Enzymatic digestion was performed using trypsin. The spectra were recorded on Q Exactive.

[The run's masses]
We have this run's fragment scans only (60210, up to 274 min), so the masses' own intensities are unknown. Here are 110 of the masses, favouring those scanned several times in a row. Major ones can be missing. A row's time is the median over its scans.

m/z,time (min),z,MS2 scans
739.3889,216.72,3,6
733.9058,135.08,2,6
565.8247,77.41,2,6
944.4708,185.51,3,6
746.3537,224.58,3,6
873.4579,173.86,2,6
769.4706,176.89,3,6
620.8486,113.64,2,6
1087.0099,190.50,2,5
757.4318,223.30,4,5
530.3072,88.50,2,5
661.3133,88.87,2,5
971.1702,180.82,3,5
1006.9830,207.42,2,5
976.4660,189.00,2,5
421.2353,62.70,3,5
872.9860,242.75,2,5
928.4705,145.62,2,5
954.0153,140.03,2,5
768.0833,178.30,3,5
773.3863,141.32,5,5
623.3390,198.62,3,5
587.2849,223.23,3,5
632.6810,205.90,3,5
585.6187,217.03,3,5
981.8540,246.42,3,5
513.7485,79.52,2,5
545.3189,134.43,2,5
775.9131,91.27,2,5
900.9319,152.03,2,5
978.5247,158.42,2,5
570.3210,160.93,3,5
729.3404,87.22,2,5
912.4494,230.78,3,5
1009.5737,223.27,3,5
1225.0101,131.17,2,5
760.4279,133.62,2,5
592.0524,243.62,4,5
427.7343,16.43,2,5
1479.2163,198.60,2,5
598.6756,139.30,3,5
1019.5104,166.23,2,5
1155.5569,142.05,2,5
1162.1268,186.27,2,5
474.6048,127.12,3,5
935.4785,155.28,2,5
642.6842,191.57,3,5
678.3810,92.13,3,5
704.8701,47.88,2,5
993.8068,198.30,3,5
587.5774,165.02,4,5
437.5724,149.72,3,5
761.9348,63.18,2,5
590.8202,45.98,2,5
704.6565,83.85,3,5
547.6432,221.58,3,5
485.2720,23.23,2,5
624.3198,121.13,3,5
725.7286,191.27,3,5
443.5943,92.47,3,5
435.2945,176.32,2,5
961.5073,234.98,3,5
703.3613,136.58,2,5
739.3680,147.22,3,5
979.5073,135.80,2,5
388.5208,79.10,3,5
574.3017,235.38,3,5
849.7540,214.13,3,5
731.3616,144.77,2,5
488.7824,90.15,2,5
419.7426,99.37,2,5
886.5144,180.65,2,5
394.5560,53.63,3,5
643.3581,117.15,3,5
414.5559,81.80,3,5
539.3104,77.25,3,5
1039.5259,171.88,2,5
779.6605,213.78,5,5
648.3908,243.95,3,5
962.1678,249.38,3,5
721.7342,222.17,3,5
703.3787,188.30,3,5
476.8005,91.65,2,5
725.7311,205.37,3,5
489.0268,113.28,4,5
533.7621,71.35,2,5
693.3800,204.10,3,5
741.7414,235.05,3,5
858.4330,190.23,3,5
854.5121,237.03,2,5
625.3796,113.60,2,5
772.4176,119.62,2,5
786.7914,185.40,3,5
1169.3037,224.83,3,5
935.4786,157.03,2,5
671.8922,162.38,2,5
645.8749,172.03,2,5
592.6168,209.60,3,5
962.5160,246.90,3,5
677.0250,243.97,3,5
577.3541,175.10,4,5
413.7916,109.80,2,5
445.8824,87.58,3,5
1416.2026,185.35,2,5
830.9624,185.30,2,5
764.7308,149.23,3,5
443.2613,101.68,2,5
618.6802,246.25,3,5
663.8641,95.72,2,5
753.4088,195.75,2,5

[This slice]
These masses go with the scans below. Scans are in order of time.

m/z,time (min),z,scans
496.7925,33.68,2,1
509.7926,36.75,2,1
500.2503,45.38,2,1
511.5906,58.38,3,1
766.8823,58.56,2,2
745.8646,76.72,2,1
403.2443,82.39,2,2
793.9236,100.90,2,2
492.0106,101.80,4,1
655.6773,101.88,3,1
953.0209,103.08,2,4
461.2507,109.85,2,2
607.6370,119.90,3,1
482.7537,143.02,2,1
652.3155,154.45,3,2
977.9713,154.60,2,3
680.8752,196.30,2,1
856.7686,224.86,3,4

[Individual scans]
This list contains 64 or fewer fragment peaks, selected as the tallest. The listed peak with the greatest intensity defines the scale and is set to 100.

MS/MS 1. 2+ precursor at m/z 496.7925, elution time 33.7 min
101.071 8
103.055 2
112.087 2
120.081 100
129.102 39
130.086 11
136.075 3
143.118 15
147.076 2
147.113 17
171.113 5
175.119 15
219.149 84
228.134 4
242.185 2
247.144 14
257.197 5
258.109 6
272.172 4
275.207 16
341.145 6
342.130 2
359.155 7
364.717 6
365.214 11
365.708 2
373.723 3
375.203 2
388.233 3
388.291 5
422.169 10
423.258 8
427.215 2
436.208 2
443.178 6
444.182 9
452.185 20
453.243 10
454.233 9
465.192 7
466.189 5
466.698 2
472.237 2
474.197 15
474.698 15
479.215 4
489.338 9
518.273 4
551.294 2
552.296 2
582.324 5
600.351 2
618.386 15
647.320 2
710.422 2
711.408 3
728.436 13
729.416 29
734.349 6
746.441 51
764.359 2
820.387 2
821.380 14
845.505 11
Peptide: FVQETIKK
Certainty: 99%
Peaks accounted for: [(101.071, "Imm-Q"), (120.081, "Imm-F"), (129.102, "y1-H2O"), (130.086, "y1-NH3"), (147.113, "y1"), (219.149, "a2"), (228.134, "internal-VQ"), (242.185, "internal-IK"), (247.144, "b2"), (257.197, "y2-H2O"), (258.109, "internal-QE"), (275.207, "y2"), (341.145, "internal-QET-H2O"), (359.155, "internal-QET"), (364.717, "y6-H2O^2"), (365.214, "y6-NH3^2"), (373.723, "y6^2"), (375.203, "b3"), (388.291, "y3"), (423.258, "y7^2"), (472.237, "internal-QETI"), (489.338, "y4"), (618.386, "y5"), (728.436, "y6-H2O"), (729.416, "y6-NH3"), (746.441, "y6"), (845.505, "y7")]

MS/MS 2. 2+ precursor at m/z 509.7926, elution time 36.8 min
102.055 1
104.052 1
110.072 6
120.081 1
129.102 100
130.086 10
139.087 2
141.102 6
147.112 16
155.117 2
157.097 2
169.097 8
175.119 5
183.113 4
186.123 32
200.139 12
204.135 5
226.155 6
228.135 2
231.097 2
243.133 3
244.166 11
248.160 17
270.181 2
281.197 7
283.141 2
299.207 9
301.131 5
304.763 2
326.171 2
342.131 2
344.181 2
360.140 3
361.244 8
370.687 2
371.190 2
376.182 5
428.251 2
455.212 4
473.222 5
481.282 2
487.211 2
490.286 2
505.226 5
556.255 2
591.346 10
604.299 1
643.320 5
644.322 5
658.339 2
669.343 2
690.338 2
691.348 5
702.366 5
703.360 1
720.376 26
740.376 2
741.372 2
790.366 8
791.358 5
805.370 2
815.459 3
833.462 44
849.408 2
Peptide: GKIETELTK
Certainty: 99%
Peaks accounted for: [(102.055, "Imm-E"), (129.102, "y1-H2O"), (130.086, "y1-NH3"), (147.112, "y1"), (169.097, "b2-NH3"), (186.123, "b2"), (231.097, "internal-ET"), (243.133, "internal-IE"), (248.160, "y2"), (281.197, "b3-H2O"), (299.207, "b3"), (326.171, "internal-IET-H2O"), (342.131, "internal-ETE-H2O"), (344.181, "internal-IET"), (360.140, "internal-ETE"), (361.244, "y3"), (428.251, "b4"), (473.222, "internal-IETE"), (481.282, "y8^2"), (490.286, "y4"), (658.339, "b6"), (702.366, "y6-H2O"), (720.376, "y6"), (833.462, "y7")]

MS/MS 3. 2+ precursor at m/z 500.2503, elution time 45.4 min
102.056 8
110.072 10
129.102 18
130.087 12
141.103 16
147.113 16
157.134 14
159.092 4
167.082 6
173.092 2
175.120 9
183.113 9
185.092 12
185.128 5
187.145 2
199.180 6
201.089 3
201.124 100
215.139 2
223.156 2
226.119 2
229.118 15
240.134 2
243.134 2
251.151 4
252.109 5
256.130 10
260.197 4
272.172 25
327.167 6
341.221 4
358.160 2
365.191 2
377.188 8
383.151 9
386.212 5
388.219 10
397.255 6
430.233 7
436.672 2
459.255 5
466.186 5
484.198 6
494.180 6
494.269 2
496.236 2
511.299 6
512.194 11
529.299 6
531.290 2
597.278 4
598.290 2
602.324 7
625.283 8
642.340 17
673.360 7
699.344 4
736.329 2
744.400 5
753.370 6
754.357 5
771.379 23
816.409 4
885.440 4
Peptide: DLEMNHIK
Certainty: 99%
Peaks accounted for: [(102.056, "Imm-E"), (110.072, "Imm-H"), (129.102, "y1-H2O"), (130.087, "y1-NH3"), (147.113, "y1"), (201.124, "a2"), (215.139, "internal-LE-CO"), (223.156, "internal-HI-CO"), (229.118, "b2"), (243.134, "internal-LE"), (251.151, "internal-HI"), (252.109, "internal-NH"), (260.197, "y2"), (358.160, "b3"), (365.191, "internal-NHI"), (377.188, "y6-H2O^2"), (383.151, "internal-MNH"), (397.255, "y3"), (494.269, "y4-NH3"), (496.236, "internal-MNHI"), (511.299, "y4"), (512.194, "internal-EMNH"), (642.340, "y5"), (753.370, "y6-H2O"), (754.357, "y6-NH3"), (771.379, "y6")]

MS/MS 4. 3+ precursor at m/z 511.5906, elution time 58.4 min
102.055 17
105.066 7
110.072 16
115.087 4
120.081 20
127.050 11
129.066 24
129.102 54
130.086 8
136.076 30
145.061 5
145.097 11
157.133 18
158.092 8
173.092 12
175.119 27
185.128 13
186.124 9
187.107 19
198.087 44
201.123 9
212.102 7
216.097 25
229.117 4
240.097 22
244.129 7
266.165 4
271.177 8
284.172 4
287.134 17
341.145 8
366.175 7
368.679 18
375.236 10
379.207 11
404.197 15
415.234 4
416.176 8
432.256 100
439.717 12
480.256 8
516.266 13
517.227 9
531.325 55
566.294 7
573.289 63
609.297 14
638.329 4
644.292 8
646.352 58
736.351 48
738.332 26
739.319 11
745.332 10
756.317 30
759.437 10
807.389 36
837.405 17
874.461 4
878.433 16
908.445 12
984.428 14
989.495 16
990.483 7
Peptide: EQTGKDDIDVGSIR
Certainty: 99%
Peaks accounted for: [(102.055, "a1"), (158.092, "y1-NH3"), (175.119, "y1"), (240.097, "b2-H2O"), (244.129, "internal-VGS"), (266.165, "y5^2"), (271.177, "y2-NH3"), (287.134, "internal-QTG"), (341.145, "b3-H2O"), (375.236, "y3"), (415.234, "y4-NH3"), (416.176, "b4"), (432.256, "y4"), (531.325, "y5"), (638.329, "y12^2"), (646.352, "y6"), (756.317, "b7-H2O"), (759.437, "y7"), (874.461, "y8"), (984.428, "b9-H2O"), (989.495, "y9")]

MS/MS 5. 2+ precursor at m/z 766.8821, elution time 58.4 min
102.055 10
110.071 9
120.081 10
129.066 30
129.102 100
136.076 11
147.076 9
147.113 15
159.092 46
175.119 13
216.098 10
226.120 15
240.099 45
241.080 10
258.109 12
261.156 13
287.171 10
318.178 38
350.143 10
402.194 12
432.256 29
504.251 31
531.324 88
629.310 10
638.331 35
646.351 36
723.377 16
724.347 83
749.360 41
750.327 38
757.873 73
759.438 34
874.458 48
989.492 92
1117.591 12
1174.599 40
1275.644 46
The same neutral mass as scan 4, in a different charge state and at about the same time. Shared peaks include scan 4's y1, y4, y5, y6, y7, y8, y9 and y12^2.
Peptide: EQTGKDDIDVGSIR
Certainty: 99%
Peaks accounted for: [(102.055, "a1"), (175.119, "y1"), (240.099, "b2-H2O"), (241.080, "b2-NH3"), (258.109, "b2"), (287.171, "internal-TGK"), (432.256, "y4"), (531.324, "y5"), (638.331, "y12^2"), (646.351, "y6"), (757.873, "precursor-H2O^2"), (759.438, "y7"), (874.458, "y8"), (989.492, "y9"), (1117.591, "y10"), (1174.599, "y11"), (1275.644, "y12")]

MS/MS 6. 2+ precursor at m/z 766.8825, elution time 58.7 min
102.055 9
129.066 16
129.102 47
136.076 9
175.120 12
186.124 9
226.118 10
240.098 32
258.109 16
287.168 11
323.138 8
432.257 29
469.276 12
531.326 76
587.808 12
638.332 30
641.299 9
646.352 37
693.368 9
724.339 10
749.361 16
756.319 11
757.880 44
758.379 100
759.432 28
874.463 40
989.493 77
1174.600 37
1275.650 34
The same neutral mass as scan 4, in a different charge state and at about the same time. Recurring here: that scan's y1, y4, y5, y6, y7, y8, y9 and y12^2.
Peptide: EQTGKDDIDVGSIR
Certainty: 99%
Peaks accounted for: [(102.055, "a1"), (175.120, "y1"), (186.124, "internal-GK"), (240.098, "b2-H2O"), (258.109, "b2"), (432.257, "y4"), (531.326, "y5"), (587.808, "y11^2"), (638.332, "y12^2"), (646.352, "y6"), (756.319, "b7-H2O"), (757.880, "precursor-H2O^2"), (759.432, "y7"), (874.463, "y8"), (989.493, "y9"), (1174.600, "y11"), (1275.650, "y12")]

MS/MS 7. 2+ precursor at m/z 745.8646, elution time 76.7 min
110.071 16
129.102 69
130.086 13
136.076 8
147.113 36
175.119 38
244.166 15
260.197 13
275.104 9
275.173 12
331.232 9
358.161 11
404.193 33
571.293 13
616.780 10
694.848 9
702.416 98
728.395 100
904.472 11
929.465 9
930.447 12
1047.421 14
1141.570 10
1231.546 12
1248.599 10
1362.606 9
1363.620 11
Peptide: KDDDLSEEDLALK
Certainty: 95%
Peaks accounted for: [(129.102, "y1-H2O"), (130.086, "y1-NH3"), (147.113, "y1"), (260.197, "y2"), (331.232, "y3"), (904.472, "y8"), (1047.421, "b9"), (1231.546, "b11"), (1362.606, "y12"), (1363.620, "y12+i")]

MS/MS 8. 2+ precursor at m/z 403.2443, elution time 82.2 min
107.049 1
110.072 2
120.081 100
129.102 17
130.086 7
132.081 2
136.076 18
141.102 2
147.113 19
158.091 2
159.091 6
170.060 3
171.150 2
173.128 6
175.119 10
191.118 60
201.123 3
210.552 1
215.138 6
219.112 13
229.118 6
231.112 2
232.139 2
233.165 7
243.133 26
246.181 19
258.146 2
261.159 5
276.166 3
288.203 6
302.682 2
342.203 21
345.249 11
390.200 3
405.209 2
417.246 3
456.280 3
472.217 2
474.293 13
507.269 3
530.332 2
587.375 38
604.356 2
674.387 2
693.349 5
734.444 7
Peptide: AFLEVVK
Certainty: 98%
Peaks accounted for: [(120.081, "Imm-F"), (129.102, "y1-H2O"), (130.086, "y1-NH3"), (147.113, "y1"), (191.118, "a2"), (201.123, "internal-EV-CO"), (215.138, "internal-LE-CO"), (219.112, "b2"), (229.118, "internal-EV"), (233.165, "internal-FL-CO"), (243.133, "internal-LE"), (246.181, "y2"), (261.159, "internal-FL"), (342.203, "internal-LEV"), (345.249, "y3"), (390.200, "internal-FLE"), (456.280, "y4-H2O"), (474.293, "y4"), (587.375, "y5"), (734.444, "y6")]

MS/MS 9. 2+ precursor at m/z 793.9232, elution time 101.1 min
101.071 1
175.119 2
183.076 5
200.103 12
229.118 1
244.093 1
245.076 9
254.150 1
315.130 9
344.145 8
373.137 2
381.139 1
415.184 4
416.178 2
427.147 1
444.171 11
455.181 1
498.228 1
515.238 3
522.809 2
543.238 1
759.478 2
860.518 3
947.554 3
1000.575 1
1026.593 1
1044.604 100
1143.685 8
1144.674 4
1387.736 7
Peptide: EVDQANGGIESVIKK
Certainty: 40%
Other contenders: none of these (60%)
Peaks accounted for: [(101.071, "Imm-Q"), (200.103, "internal-QA"), (229.118, "b2"), (244.093, "internal-DQ"), (315.130, "internal-DQA"), (344.145, "b3"), (455.181, "b4-NH3"), (522.809, "y10^2"), (543.238, "b5"), (1026.593, "y10-H2O"), (1044.604, "y10")]

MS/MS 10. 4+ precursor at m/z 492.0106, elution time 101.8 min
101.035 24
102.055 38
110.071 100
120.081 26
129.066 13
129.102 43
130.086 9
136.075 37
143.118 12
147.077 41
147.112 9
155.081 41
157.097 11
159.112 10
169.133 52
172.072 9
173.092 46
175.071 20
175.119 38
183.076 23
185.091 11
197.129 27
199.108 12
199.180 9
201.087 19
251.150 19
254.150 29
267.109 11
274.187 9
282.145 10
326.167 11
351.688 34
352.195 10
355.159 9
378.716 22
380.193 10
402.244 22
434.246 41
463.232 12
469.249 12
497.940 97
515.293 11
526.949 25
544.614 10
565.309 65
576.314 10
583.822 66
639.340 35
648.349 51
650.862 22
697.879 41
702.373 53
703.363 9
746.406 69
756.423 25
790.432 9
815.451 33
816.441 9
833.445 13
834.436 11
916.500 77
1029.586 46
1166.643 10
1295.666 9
Peptide: EAVSSPVEHLTLHYQVR
Certainty: 99%
Peaks accounted for: [(102.055, "a1"), (110.071, "Imm-H"), (136.075, "Imm-Y"), (147.077, "internal-SS-CO"), (157.097, "internal-SP-CO"), (169.133, "internal-PV-CO"), (173.092, "a2"), (175.071, "internal-SS"), (175.119, "y1"), (183.076, "b2-H2O"), (185.091, "internal-SP"), (197.129, "internal-PV"), (201.087, "b2"), (251.150, "internal-HL"), (267.109, "internal-EH"), (274.187, "y2"), (282.145, "b3-H2O"), (351.688, "y5^2"), (352.195, "internal-HLT"), (380.193, "internal-EHL"), (402.244, "y3"), (463.232, "internal-PVEH"), (497.940, "y12^3"), (515.293, "y8^2"), (526.949, "y13^3"), (565.309, "y4"), (576.314, "internal-PVEHL"), (583.822, "y9^2"), (639.340, "y10-H2O^2"), (648.349, "y10^2"), (697.879, "y11^2"), (702.373, "y5"), (746.406, "y12^2"), (815.451, "y6"), (833.445, "y14^2"), (916.500, "y7"), (1029.586, "y8"), (1166.643, "y9")]

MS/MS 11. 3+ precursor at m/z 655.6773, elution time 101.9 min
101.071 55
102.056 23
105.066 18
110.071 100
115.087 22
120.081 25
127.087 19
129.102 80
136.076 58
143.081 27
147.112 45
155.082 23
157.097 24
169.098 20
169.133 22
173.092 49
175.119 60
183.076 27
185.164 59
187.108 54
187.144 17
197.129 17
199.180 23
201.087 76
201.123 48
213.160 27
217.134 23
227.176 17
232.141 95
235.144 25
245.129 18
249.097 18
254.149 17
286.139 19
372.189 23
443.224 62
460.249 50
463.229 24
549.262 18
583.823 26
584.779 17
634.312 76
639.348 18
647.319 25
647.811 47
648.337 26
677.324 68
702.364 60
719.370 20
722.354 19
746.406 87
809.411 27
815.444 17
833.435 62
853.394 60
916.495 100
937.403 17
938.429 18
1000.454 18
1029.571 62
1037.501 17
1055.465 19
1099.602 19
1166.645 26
Same neutral mass as scan 10, in a different charge state and at about the same time. Shared peaks include scan 10's y6, y7, y8, y9, y9^2, y10^2, y12^2 and y14^2.
Peptide: EAVSSPVEHLTLHYQVR
Certainty: 99%
Peaks accounted for: [(101.071, "Imm-Q"), (102.056, "a1"), (110.071, "Imm-H"), (136.076, "Imm-Y"), (173.092, "a2"), (175.119, "y1"), (183.076, "b2-H2O"), (201.087, "b2"), (463.229, "internal-PVEH"), (583.823, "y9^2"), (639.348, "y10-H2O^2"), (648.337, "y10^2"), (702.364, "y5"), (746.406, "y12^2"), (815.444, "y6"), (833.435, "y14^2"), (916.495, "y7"), (1029.571, "y8"), (1166.645, "y9")]

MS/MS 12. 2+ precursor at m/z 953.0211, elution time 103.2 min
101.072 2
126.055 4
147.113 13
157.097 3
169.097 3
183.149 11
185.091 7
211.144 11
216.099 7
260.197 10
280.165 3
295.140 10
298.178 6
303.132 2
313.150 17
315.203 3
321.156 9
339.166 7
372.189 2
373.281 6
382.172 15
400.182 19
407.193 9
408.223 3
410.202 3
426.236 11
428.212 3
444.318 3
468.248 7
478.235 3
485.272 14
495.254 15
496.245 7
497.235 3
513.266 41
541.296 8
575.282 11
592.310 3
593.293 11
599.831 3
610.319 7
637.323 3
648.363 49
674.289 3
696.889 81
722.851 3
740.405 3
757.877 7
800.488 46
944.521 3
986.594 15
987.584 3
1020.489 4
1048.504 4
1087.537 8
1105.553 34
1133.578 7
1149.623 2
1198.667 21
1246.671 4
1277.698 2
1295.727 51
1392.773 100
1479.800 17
Peptide: LPSQSPPPDSVPASTALIK
Certainty: 99%
Peaks accounted for: [(101.072, "Imm-Q"), (147.113, "y1"), (157.097, "internal-PS-CO"), (169.097, "internal-PA"), (183.149, "a2"), (185.091, "internal-PS"), (211.144, "b2"), (216.099, "internal-SQ"), (260.197, "y2"), (280.165, "b3-H2O"), (295.140, "internal-PSQ-H2O"), (298.178, "b3"), (303.132, "internal-SQS"), (313.150, "internal-PSQ"), (373.281, "y3"), (400.182, "internal-PSQS"), (407.193, "internal-PPPD"), (408.223, "b4-H2O"), (410.202, "internal-QSPP"), (426.236, "b4"), (428.212, "internal-PASTA"), (444.318, "y4"), (485.272, "a5"), (495.254, "b5-H2O"), (496.245, "b5-NH3"), (497.235, "internal-PSQSP"), (513.266, "b5"), (541.296, "internal-PASTAL"), (592.310, "b6-H2O"), (593.293, "b6-NH3"), (599.831, "y12^2"), (610.319, "b6"), (648.363, "y13^2"), (696.889, "y14^2"), (740.405, "y15^2"), (800.488, "y8"), (986.594, "y10"), (1087.537, "b11-H2O"), (1105.553, "b11"), (1198.667, "y12"), (1277.698, "y13-H2O"), (1295.727, "y13"), (1392.773, "y14"), (1479.800, "y15")]

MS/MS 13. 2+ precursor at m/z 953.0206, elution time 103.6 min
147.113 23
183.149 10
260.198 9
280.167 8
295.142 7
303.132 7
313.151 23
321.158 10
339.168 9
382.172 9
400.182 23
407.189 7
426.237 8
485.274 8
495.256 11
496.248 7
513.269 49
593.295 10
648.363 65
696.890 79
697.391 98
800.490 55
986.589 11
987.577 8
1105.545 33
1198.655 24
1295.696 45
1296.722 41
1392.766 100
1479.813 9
Same precursor as scan 12 and at about the same time. The peaks in common include that scan's y2, y8, y10, y12, y13^2, y14, y14^2 and y15.
Peptide: LPSQSPPPDSVPASTALIK
Certainty: 90%
Peaks accounted for: [(147.113, "y1"), (183.149, "a2"), (260.198, "y2"), (280.167, "b3-H2O"), (295.142, "internal-PSQ-H2O"), (303.132, "internal-SQS"), (313.151, "internal-PSQ"), (400.182, "internal-PSQS"), (426.237, "b4"), (485.274, "a5"), (495.256, "b5-H2O"), (496.248, "b5-NH3"), (513.269, "b5"), (593.295, "b6-NH3"), (648.363, "y13^2"), (696.890, "y14^2"), (697.391, "y14^2+i"), (800.490, "y8"), (986.589, "y10"), (1105.545, "b11"), (1198.655, "y12"), (1295.696, "y13"), (1392.766, "y14"), (1479.813, "y15")]

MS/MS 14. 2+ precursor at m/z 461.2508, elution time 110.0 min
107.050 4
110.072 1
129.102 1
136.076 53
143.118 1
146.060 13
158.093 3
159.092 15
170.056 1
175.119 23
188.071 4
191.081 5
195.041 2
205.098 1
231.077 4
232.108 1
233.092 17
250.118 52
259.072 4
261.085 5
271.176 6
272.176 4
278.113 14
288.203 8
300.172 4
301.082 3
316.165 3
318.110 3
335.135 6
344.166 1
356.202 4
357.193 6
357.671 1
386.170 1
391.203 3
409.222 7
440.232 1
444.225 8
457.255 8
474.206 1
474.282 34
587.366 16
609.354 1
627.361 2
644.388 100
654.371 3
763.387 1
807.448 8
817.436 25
Peptide: NYGIWLR
Certainty: 99%
Peaks accounted for: [(136.076, "Imm-Y"), (158.093, "y1-NH3"), (159.092, "Imm-W"), (175.119, "y1"), (250.118, "a2"), (261.085, "b2-NH3"), (271.176, "y2-NH3"), (272.176, "internal-IW-CO"), (278.113, "b2"), (288.203, "y2"), (300.172, "internal-IW"), (318.110, "b3-NH3"), (335.135, "b3"), (357.193, "internal-GIW"), (457.255, "y3-NH3"), (474.282, "y3"), (587.366, "y4"), (627.361, "y5-NH3"), (644.388, "y5"), (807.448, "y6")]

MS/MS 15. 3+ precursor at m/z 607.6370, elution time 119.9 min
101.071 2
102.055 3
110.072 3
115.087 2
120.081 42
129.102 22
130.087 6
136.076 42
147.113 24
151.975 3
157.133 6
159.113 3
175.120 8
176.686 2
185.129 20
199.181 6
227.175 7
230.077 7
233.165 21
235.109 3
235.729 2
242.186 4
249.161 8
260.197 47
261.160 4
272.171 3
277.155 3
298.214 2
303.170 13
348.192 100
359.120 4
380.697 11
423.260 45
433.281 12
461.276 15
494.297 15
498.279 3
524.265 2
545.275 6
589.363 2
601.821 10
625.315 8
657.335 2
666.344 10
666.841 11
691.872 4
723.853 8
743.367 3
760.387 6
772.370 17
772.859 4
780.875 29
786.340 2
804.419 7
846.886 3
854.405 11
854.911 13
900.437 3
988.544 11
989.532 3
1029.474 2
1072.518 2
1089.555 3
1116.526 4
Peptide: LFNDELTLDNMSRPR
Certainty: 99%
Peaks accounted for: [(102.055, "Imm-E"), (120.081, "Imm-F"), (175.120, "y1"), (233.165, "a2"), (261.160, "b2"), (272.171, "y2"), (359.120, "internal-NDE"), (380.697, "y6^2"), (498.279, "y4-NH3"), (545.275, "y9^2"), (601.821, "y10^2"), (657.335, "y11-H2O^2"), (666.344, "y11^2"), (666.841, "y11^2+i"), (723.853, "y12^2"), (743.367, "y6-NH3"), (760.387, "y6"), (772.370, "y13-NH3^2"), (780.875, "y13^2"), (854.405, "y14^2"), (854.911, "y14^2+i"), (1072.518, "y9-NH3"), (1089.555, "y9")]

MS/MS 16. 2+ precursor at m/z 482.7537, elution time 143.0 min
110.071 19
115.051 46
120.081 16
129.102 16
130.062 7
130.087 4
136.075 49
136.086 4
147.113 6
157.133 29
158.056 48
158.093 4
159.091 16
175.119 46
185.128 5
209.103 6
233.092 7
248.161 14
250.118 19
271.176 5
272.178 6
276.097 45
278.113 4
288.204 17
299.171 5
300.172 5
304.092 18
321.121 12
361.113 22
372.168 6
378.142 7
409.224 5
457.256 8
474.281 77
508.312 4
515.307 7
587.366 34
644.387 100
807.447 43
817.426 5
Against scan 14, this peptide measures about 43.01 Da heavier. Shared peaks include scan 14's y1, y2, y3, y4, y5 and y6. Moved by the same mass: that scan's b2 to 321.121, b3 to 378.142.
Peptide: [Carbamyl]-NYGIWLR
Certainty: 85%
Other contenders: none of these (15%)
Peaks accounted for: [(130.062, "a1"), (136.075, "Imm-Y"), (158.056, "b1"), (158.093, "y1-NH3"), (159.091, "Imm-W"), (175.119, "y1"), (271.176, "y2-NH3"), (288.204, "y2"), (300.172, "internal-IW"), (304.092, "b2-NH3"), (321.121, "b2"), (361.113, "b3-NH3"), (378.142, "b3"), (457.256, "y3-NH3"), (474.281, "y3"), (587.366, "y4"), (644.387, "y5"), (807.447, "y6")]

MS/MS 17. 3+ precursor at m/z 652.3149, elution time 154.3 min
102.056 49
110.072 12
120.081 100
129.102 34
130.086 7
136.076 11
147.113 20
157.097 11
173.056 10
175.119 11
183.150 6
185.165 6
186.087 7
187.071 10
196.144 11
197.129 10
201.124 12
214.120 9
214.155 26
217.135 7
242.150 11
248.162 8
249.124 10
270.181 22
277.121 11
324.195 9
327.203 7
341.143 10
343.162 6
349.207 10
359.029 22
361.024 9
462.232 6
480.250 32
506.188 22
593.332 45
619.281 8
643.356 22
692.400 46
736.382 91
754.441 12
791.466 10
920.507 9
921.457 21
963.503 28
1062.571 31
Peptide: FENDIETGEEVVLMTTK
Certainty: 99%
Peaks accounted for: [(102.056, "Imm-E"), (120.081, "Imm-F"), (129.102, "y1-H2O"), (130.086, "y1-NH3"), (147.113, "y1"), (248.162, "y2"), (249.124, "a2"), (277.121, "b2"), (343.162, "internal-NDI"), (349.207, "y3"), (462.232, "y4-H2O"), (480.250, "y4"), (506.188, "b4"), (593.332, "y5"), (619.281, "b5"), (692.400, "y6"), (791.466, "y7"), (920.507, "y8")]

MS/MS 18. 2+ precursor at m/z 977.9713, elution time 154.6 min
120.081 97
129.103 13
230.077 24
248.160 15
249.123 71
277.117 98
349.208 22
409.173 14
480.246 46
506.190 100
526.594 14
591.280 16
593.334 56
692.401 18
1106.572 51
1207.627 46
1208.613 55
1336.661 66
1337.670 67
The same neutral mass as scan 17, at another charge and at about the same time. Recurring here: that scan's b2, b4, y2, y3, y4, y5 and y6.
Peptide: FENDIETGEEVVLMTTK
Certainty: 99%
Peaks accounted for: [(120.081, "Imm-F"), (129.103, "y1-H2O"), (230.077, "internal-ND"), (248.160, "y2"), (249.123, "a2"), (277.117, "b2"), (349.208, "y3"), (480.246, "y4"), (506.190, "b4"), (593.334, "y5"), (692.401, "y6"), (1106.572, "y10"), (1207.627, "y11"), (1336.661, "y12"), (1337.670, "y12+i")]

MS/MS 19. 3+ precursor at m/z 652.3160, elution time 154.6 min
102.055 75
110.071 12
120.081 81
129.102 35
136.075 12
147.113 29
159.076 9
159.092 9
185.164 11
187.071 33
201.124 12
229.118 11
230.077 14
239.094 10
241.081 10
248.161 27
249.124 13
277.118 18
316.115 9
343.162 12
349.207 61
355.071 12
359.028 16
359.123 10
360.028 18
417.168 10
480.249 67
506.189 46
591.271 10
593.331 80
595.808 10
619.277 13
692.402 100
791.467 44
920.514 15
Same neutral mass as scan 18, at another charge and at about the same time. The peaks in common include that scan's b2, b4, y2, y3, y4, y5 and y6.
Peptide: FENDIETGEEVVLMTTK
Certainty: 99%
Peaks accounted for: [(102.055, "Imm-E"), (120.081, "Imm-F"), (129.102, "y1-H2O"), (147.113, "y1"), (159.076, "internal-TG"), (187.071, "internal-GE"), (201.124, "internal-DI-CO"), (229.118, "internal-DI"), (230.077, "internal-ND"), (248.161, "y2"), (249.124, "a2"), (277.118, "b2"), (316.115, "internal-GEE"), (343.162, "internal-NDI"), (349.207, "y3"), (359.123, "internal-END"), (480.249, "y4"), (506.189, "b4"), (593.331, "y5"), (595.808, "y11-NH3^2"), (619.277, "b5"), (692.402, "y6"), (791.467, "y7"), (920.514, "y8")]

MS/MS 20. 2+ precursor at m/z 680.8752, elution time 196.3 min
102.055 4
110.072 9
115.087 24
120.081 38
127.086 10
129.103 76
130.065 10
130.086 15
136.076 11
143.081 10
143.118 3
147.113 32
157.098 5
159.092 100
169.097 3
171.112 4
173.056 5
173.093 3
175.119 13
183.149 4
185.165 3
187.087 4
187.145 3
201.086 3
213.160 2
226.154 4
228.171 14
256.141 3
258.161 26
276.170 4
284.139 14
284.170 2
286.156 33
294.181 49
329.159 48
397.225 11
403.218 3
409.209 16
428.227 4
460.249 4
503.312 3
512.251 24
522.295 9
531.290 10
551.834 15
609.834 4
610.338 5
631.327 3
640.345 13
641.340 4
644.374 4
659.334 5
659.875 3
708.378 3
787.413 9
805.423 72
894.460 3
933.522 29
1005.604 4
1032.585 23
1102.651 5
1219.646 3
Peptide: [Carbamyl]-VWVKPWLDFK
Certainty: 90%
Peaks accounted for: [(115.087, "a1"), (120.081, "Imm-F"), (129.103, "y1-H2O"), (130.086, "y1-NH3"), (143.081, "b1"), (147.113, "y1"), (159.092, "Imm-W"), (226.154, "internal-KP"), (228.171, "internal-VK"), (258.161, "internal-WV-CO"), (276.170, "y2-H2O"), (284.139, "internal-PW"), (286.156, "internal-WV"), (294.181, "y2"), (329.159, "b2"), (397.225, "internal-PWL"), (403.218, "y6^2"), (409.209, "y3"), (428.227, "b3"), (512.251, "internal-PWLD"), (522.295, "y4"), (609.834, "y9^2"), (610.338, "y9^2+i"), (708.378, "y5"), (787.413, "y6-H2O"), (805.423, "y6"), (933.522, "y7"), (1032.585, "y8")]

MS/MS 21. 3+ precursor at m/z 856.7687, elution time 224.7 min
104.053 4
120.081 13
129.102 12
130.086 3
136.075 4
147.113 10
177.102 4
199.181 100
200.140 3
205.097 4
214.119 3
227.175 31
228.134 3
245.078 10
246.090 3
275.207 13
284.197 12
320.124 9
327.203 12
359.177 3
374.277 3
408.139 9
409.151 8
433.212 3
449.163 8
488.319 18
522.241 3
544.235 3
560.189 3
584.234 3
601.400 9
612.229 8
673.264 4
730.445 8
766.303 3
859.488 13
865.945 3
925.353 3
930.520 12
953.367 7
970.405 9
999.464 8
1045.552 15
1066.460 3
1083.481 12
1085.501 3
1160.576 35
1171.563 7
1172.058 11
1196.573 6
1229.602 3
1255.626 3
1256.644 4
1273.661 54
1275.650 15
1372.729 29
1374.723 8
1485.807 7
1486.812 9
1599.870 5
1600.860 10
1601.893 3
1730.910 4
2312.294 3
Peptide: IIGFDEYMNLVLDDAEEINVKK
Certainty: 99%
Peaks accounted for: [(104.053, "Imm-M"), (120.081, "Imm-F"), (129.102, "y1-H2O"), (130.086, "y1-NH3"), (136.075, "Imm-Y"), (147.113, "y1"), (177.102, "internal-GF-CO"), (199.181, "a2"), (200.140, "internal-NL-CO"), (205.097, "internal-GF"), (214.119, "internal-NV"), (227.175, "b2"), (228.134, "internal-NL"), (245.078, "internal-DE"), (246.090, "internal-MN"), (275.207, "y2"), (284.197, "b3"), (320.124, "internal-GFD"), (327.203, "internal-NLV"), (359.177, "internal-MNL"), (374.277, "y3"), (408.139, "internal-DEY"), (409.151, "internal-YMN"), (449.163, "internal-GFDE"), (488.319, "y4"), (522.241, "internal-YMNL"), (601.400, "y5"), (730.445, "y6"), (859.488, "y7"), (865.945, "y15^2"), (930.520, "y8"), (1045.552, "y9"), (1066.460, "b9-NH3"), (1083.481, "b9"), (1160.576, "y10"), (1171.563, "y20^2"), (1172.058, "y20^2+i"), (1196.573, "b10"), (1256.644, "y11-NH3"), (1273.661, "y11"), (1372.729, "y12"), (1485.807, "y13"), (1486.812, "y13+i"), (1599.870, "y14"), (1730.910, "y15")]

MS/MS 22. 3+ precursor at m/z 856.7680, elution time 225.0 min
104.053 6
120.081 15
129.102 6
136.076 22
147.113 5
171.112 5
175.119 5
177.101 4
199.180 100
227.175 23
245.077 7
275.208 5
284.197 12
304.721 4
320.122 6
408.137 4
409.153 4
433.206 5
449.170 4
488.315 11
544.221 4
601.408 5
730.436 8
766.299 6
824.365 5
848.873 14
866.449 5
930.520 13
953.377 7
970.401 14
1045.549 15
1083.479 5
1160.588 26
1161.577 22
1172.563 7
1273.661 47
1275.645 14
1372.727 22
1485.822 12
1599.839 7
Same precursor as scan 21 and at about the same time. The peaks in common include that scan's y6, y8, y9, y10, y11, y12, y13 and y14.
Peptide: IIGFDEYMNLVLDDAEEINVKK
Certainty: 99%
Peaks accounted for: [(104.053, "Imm-M"), (120.081, "Imm-F"), (129.102, "y1-H2O"), (136.076, "Imm-Y"), (147.113, "y1"), (171.112, "internal-IG"), (199.180, "a2"), (227.175, "b2"), (245.077, "internal-DE"), (275.208, "y2"), (284.197, "b3"), (320.122, "internal-GFD"), (408.137, "internal-DEY"), (409.153, "internal-YMN"), (433.206, "internal-IGFD"), (488.315, "y4"), (601.408, "y5"), (730.436, "y6"), (930.520, "y8"), (1045.549, "y9"), (1083.479, "b9"), (1160.588, "y10"), (1273.661, "y11"), (1372.727, "y12"), (1485.822, "y13"), (1599.839, "y14")]

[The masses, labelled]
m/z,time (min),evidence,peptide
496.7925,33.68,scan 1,FVQETIKK
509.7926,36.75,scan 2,GKIETELTK
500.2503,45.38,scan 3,DLEMNHIK
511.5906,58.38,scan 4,EQTGKDDIDVGSIR
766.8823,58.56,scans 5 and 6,EQTGKDDIDVGSIR
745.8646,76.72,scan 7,KDDDLSEEDLALK
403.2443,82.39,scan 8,AFLEVVK
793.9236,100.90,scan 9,EVDQANGGIESVIKK (only a guess)
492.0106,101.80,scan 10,EAVSSPVEHLTLHYQVR
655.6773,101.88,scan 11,EAVSSPVEHLTLHYQVR
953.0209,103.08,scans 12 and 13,LPSQSPPPDSVPASTALIK
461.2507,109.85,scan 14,NYGIWLR
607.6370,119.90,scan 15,LFNDELTLDNMSRPR
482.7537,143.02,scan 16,[Carbamyl]-NYGIWLR
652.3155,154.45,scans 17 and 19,FENDIETGEEVVLMTTK
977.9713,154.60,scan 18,FENDIETGEEVVLMTTK
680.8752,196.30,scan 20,[Carbamyl]-VWVKPWLDFK
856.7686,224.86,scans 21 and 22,IIGFDEYMNLVLDDAEEINVKK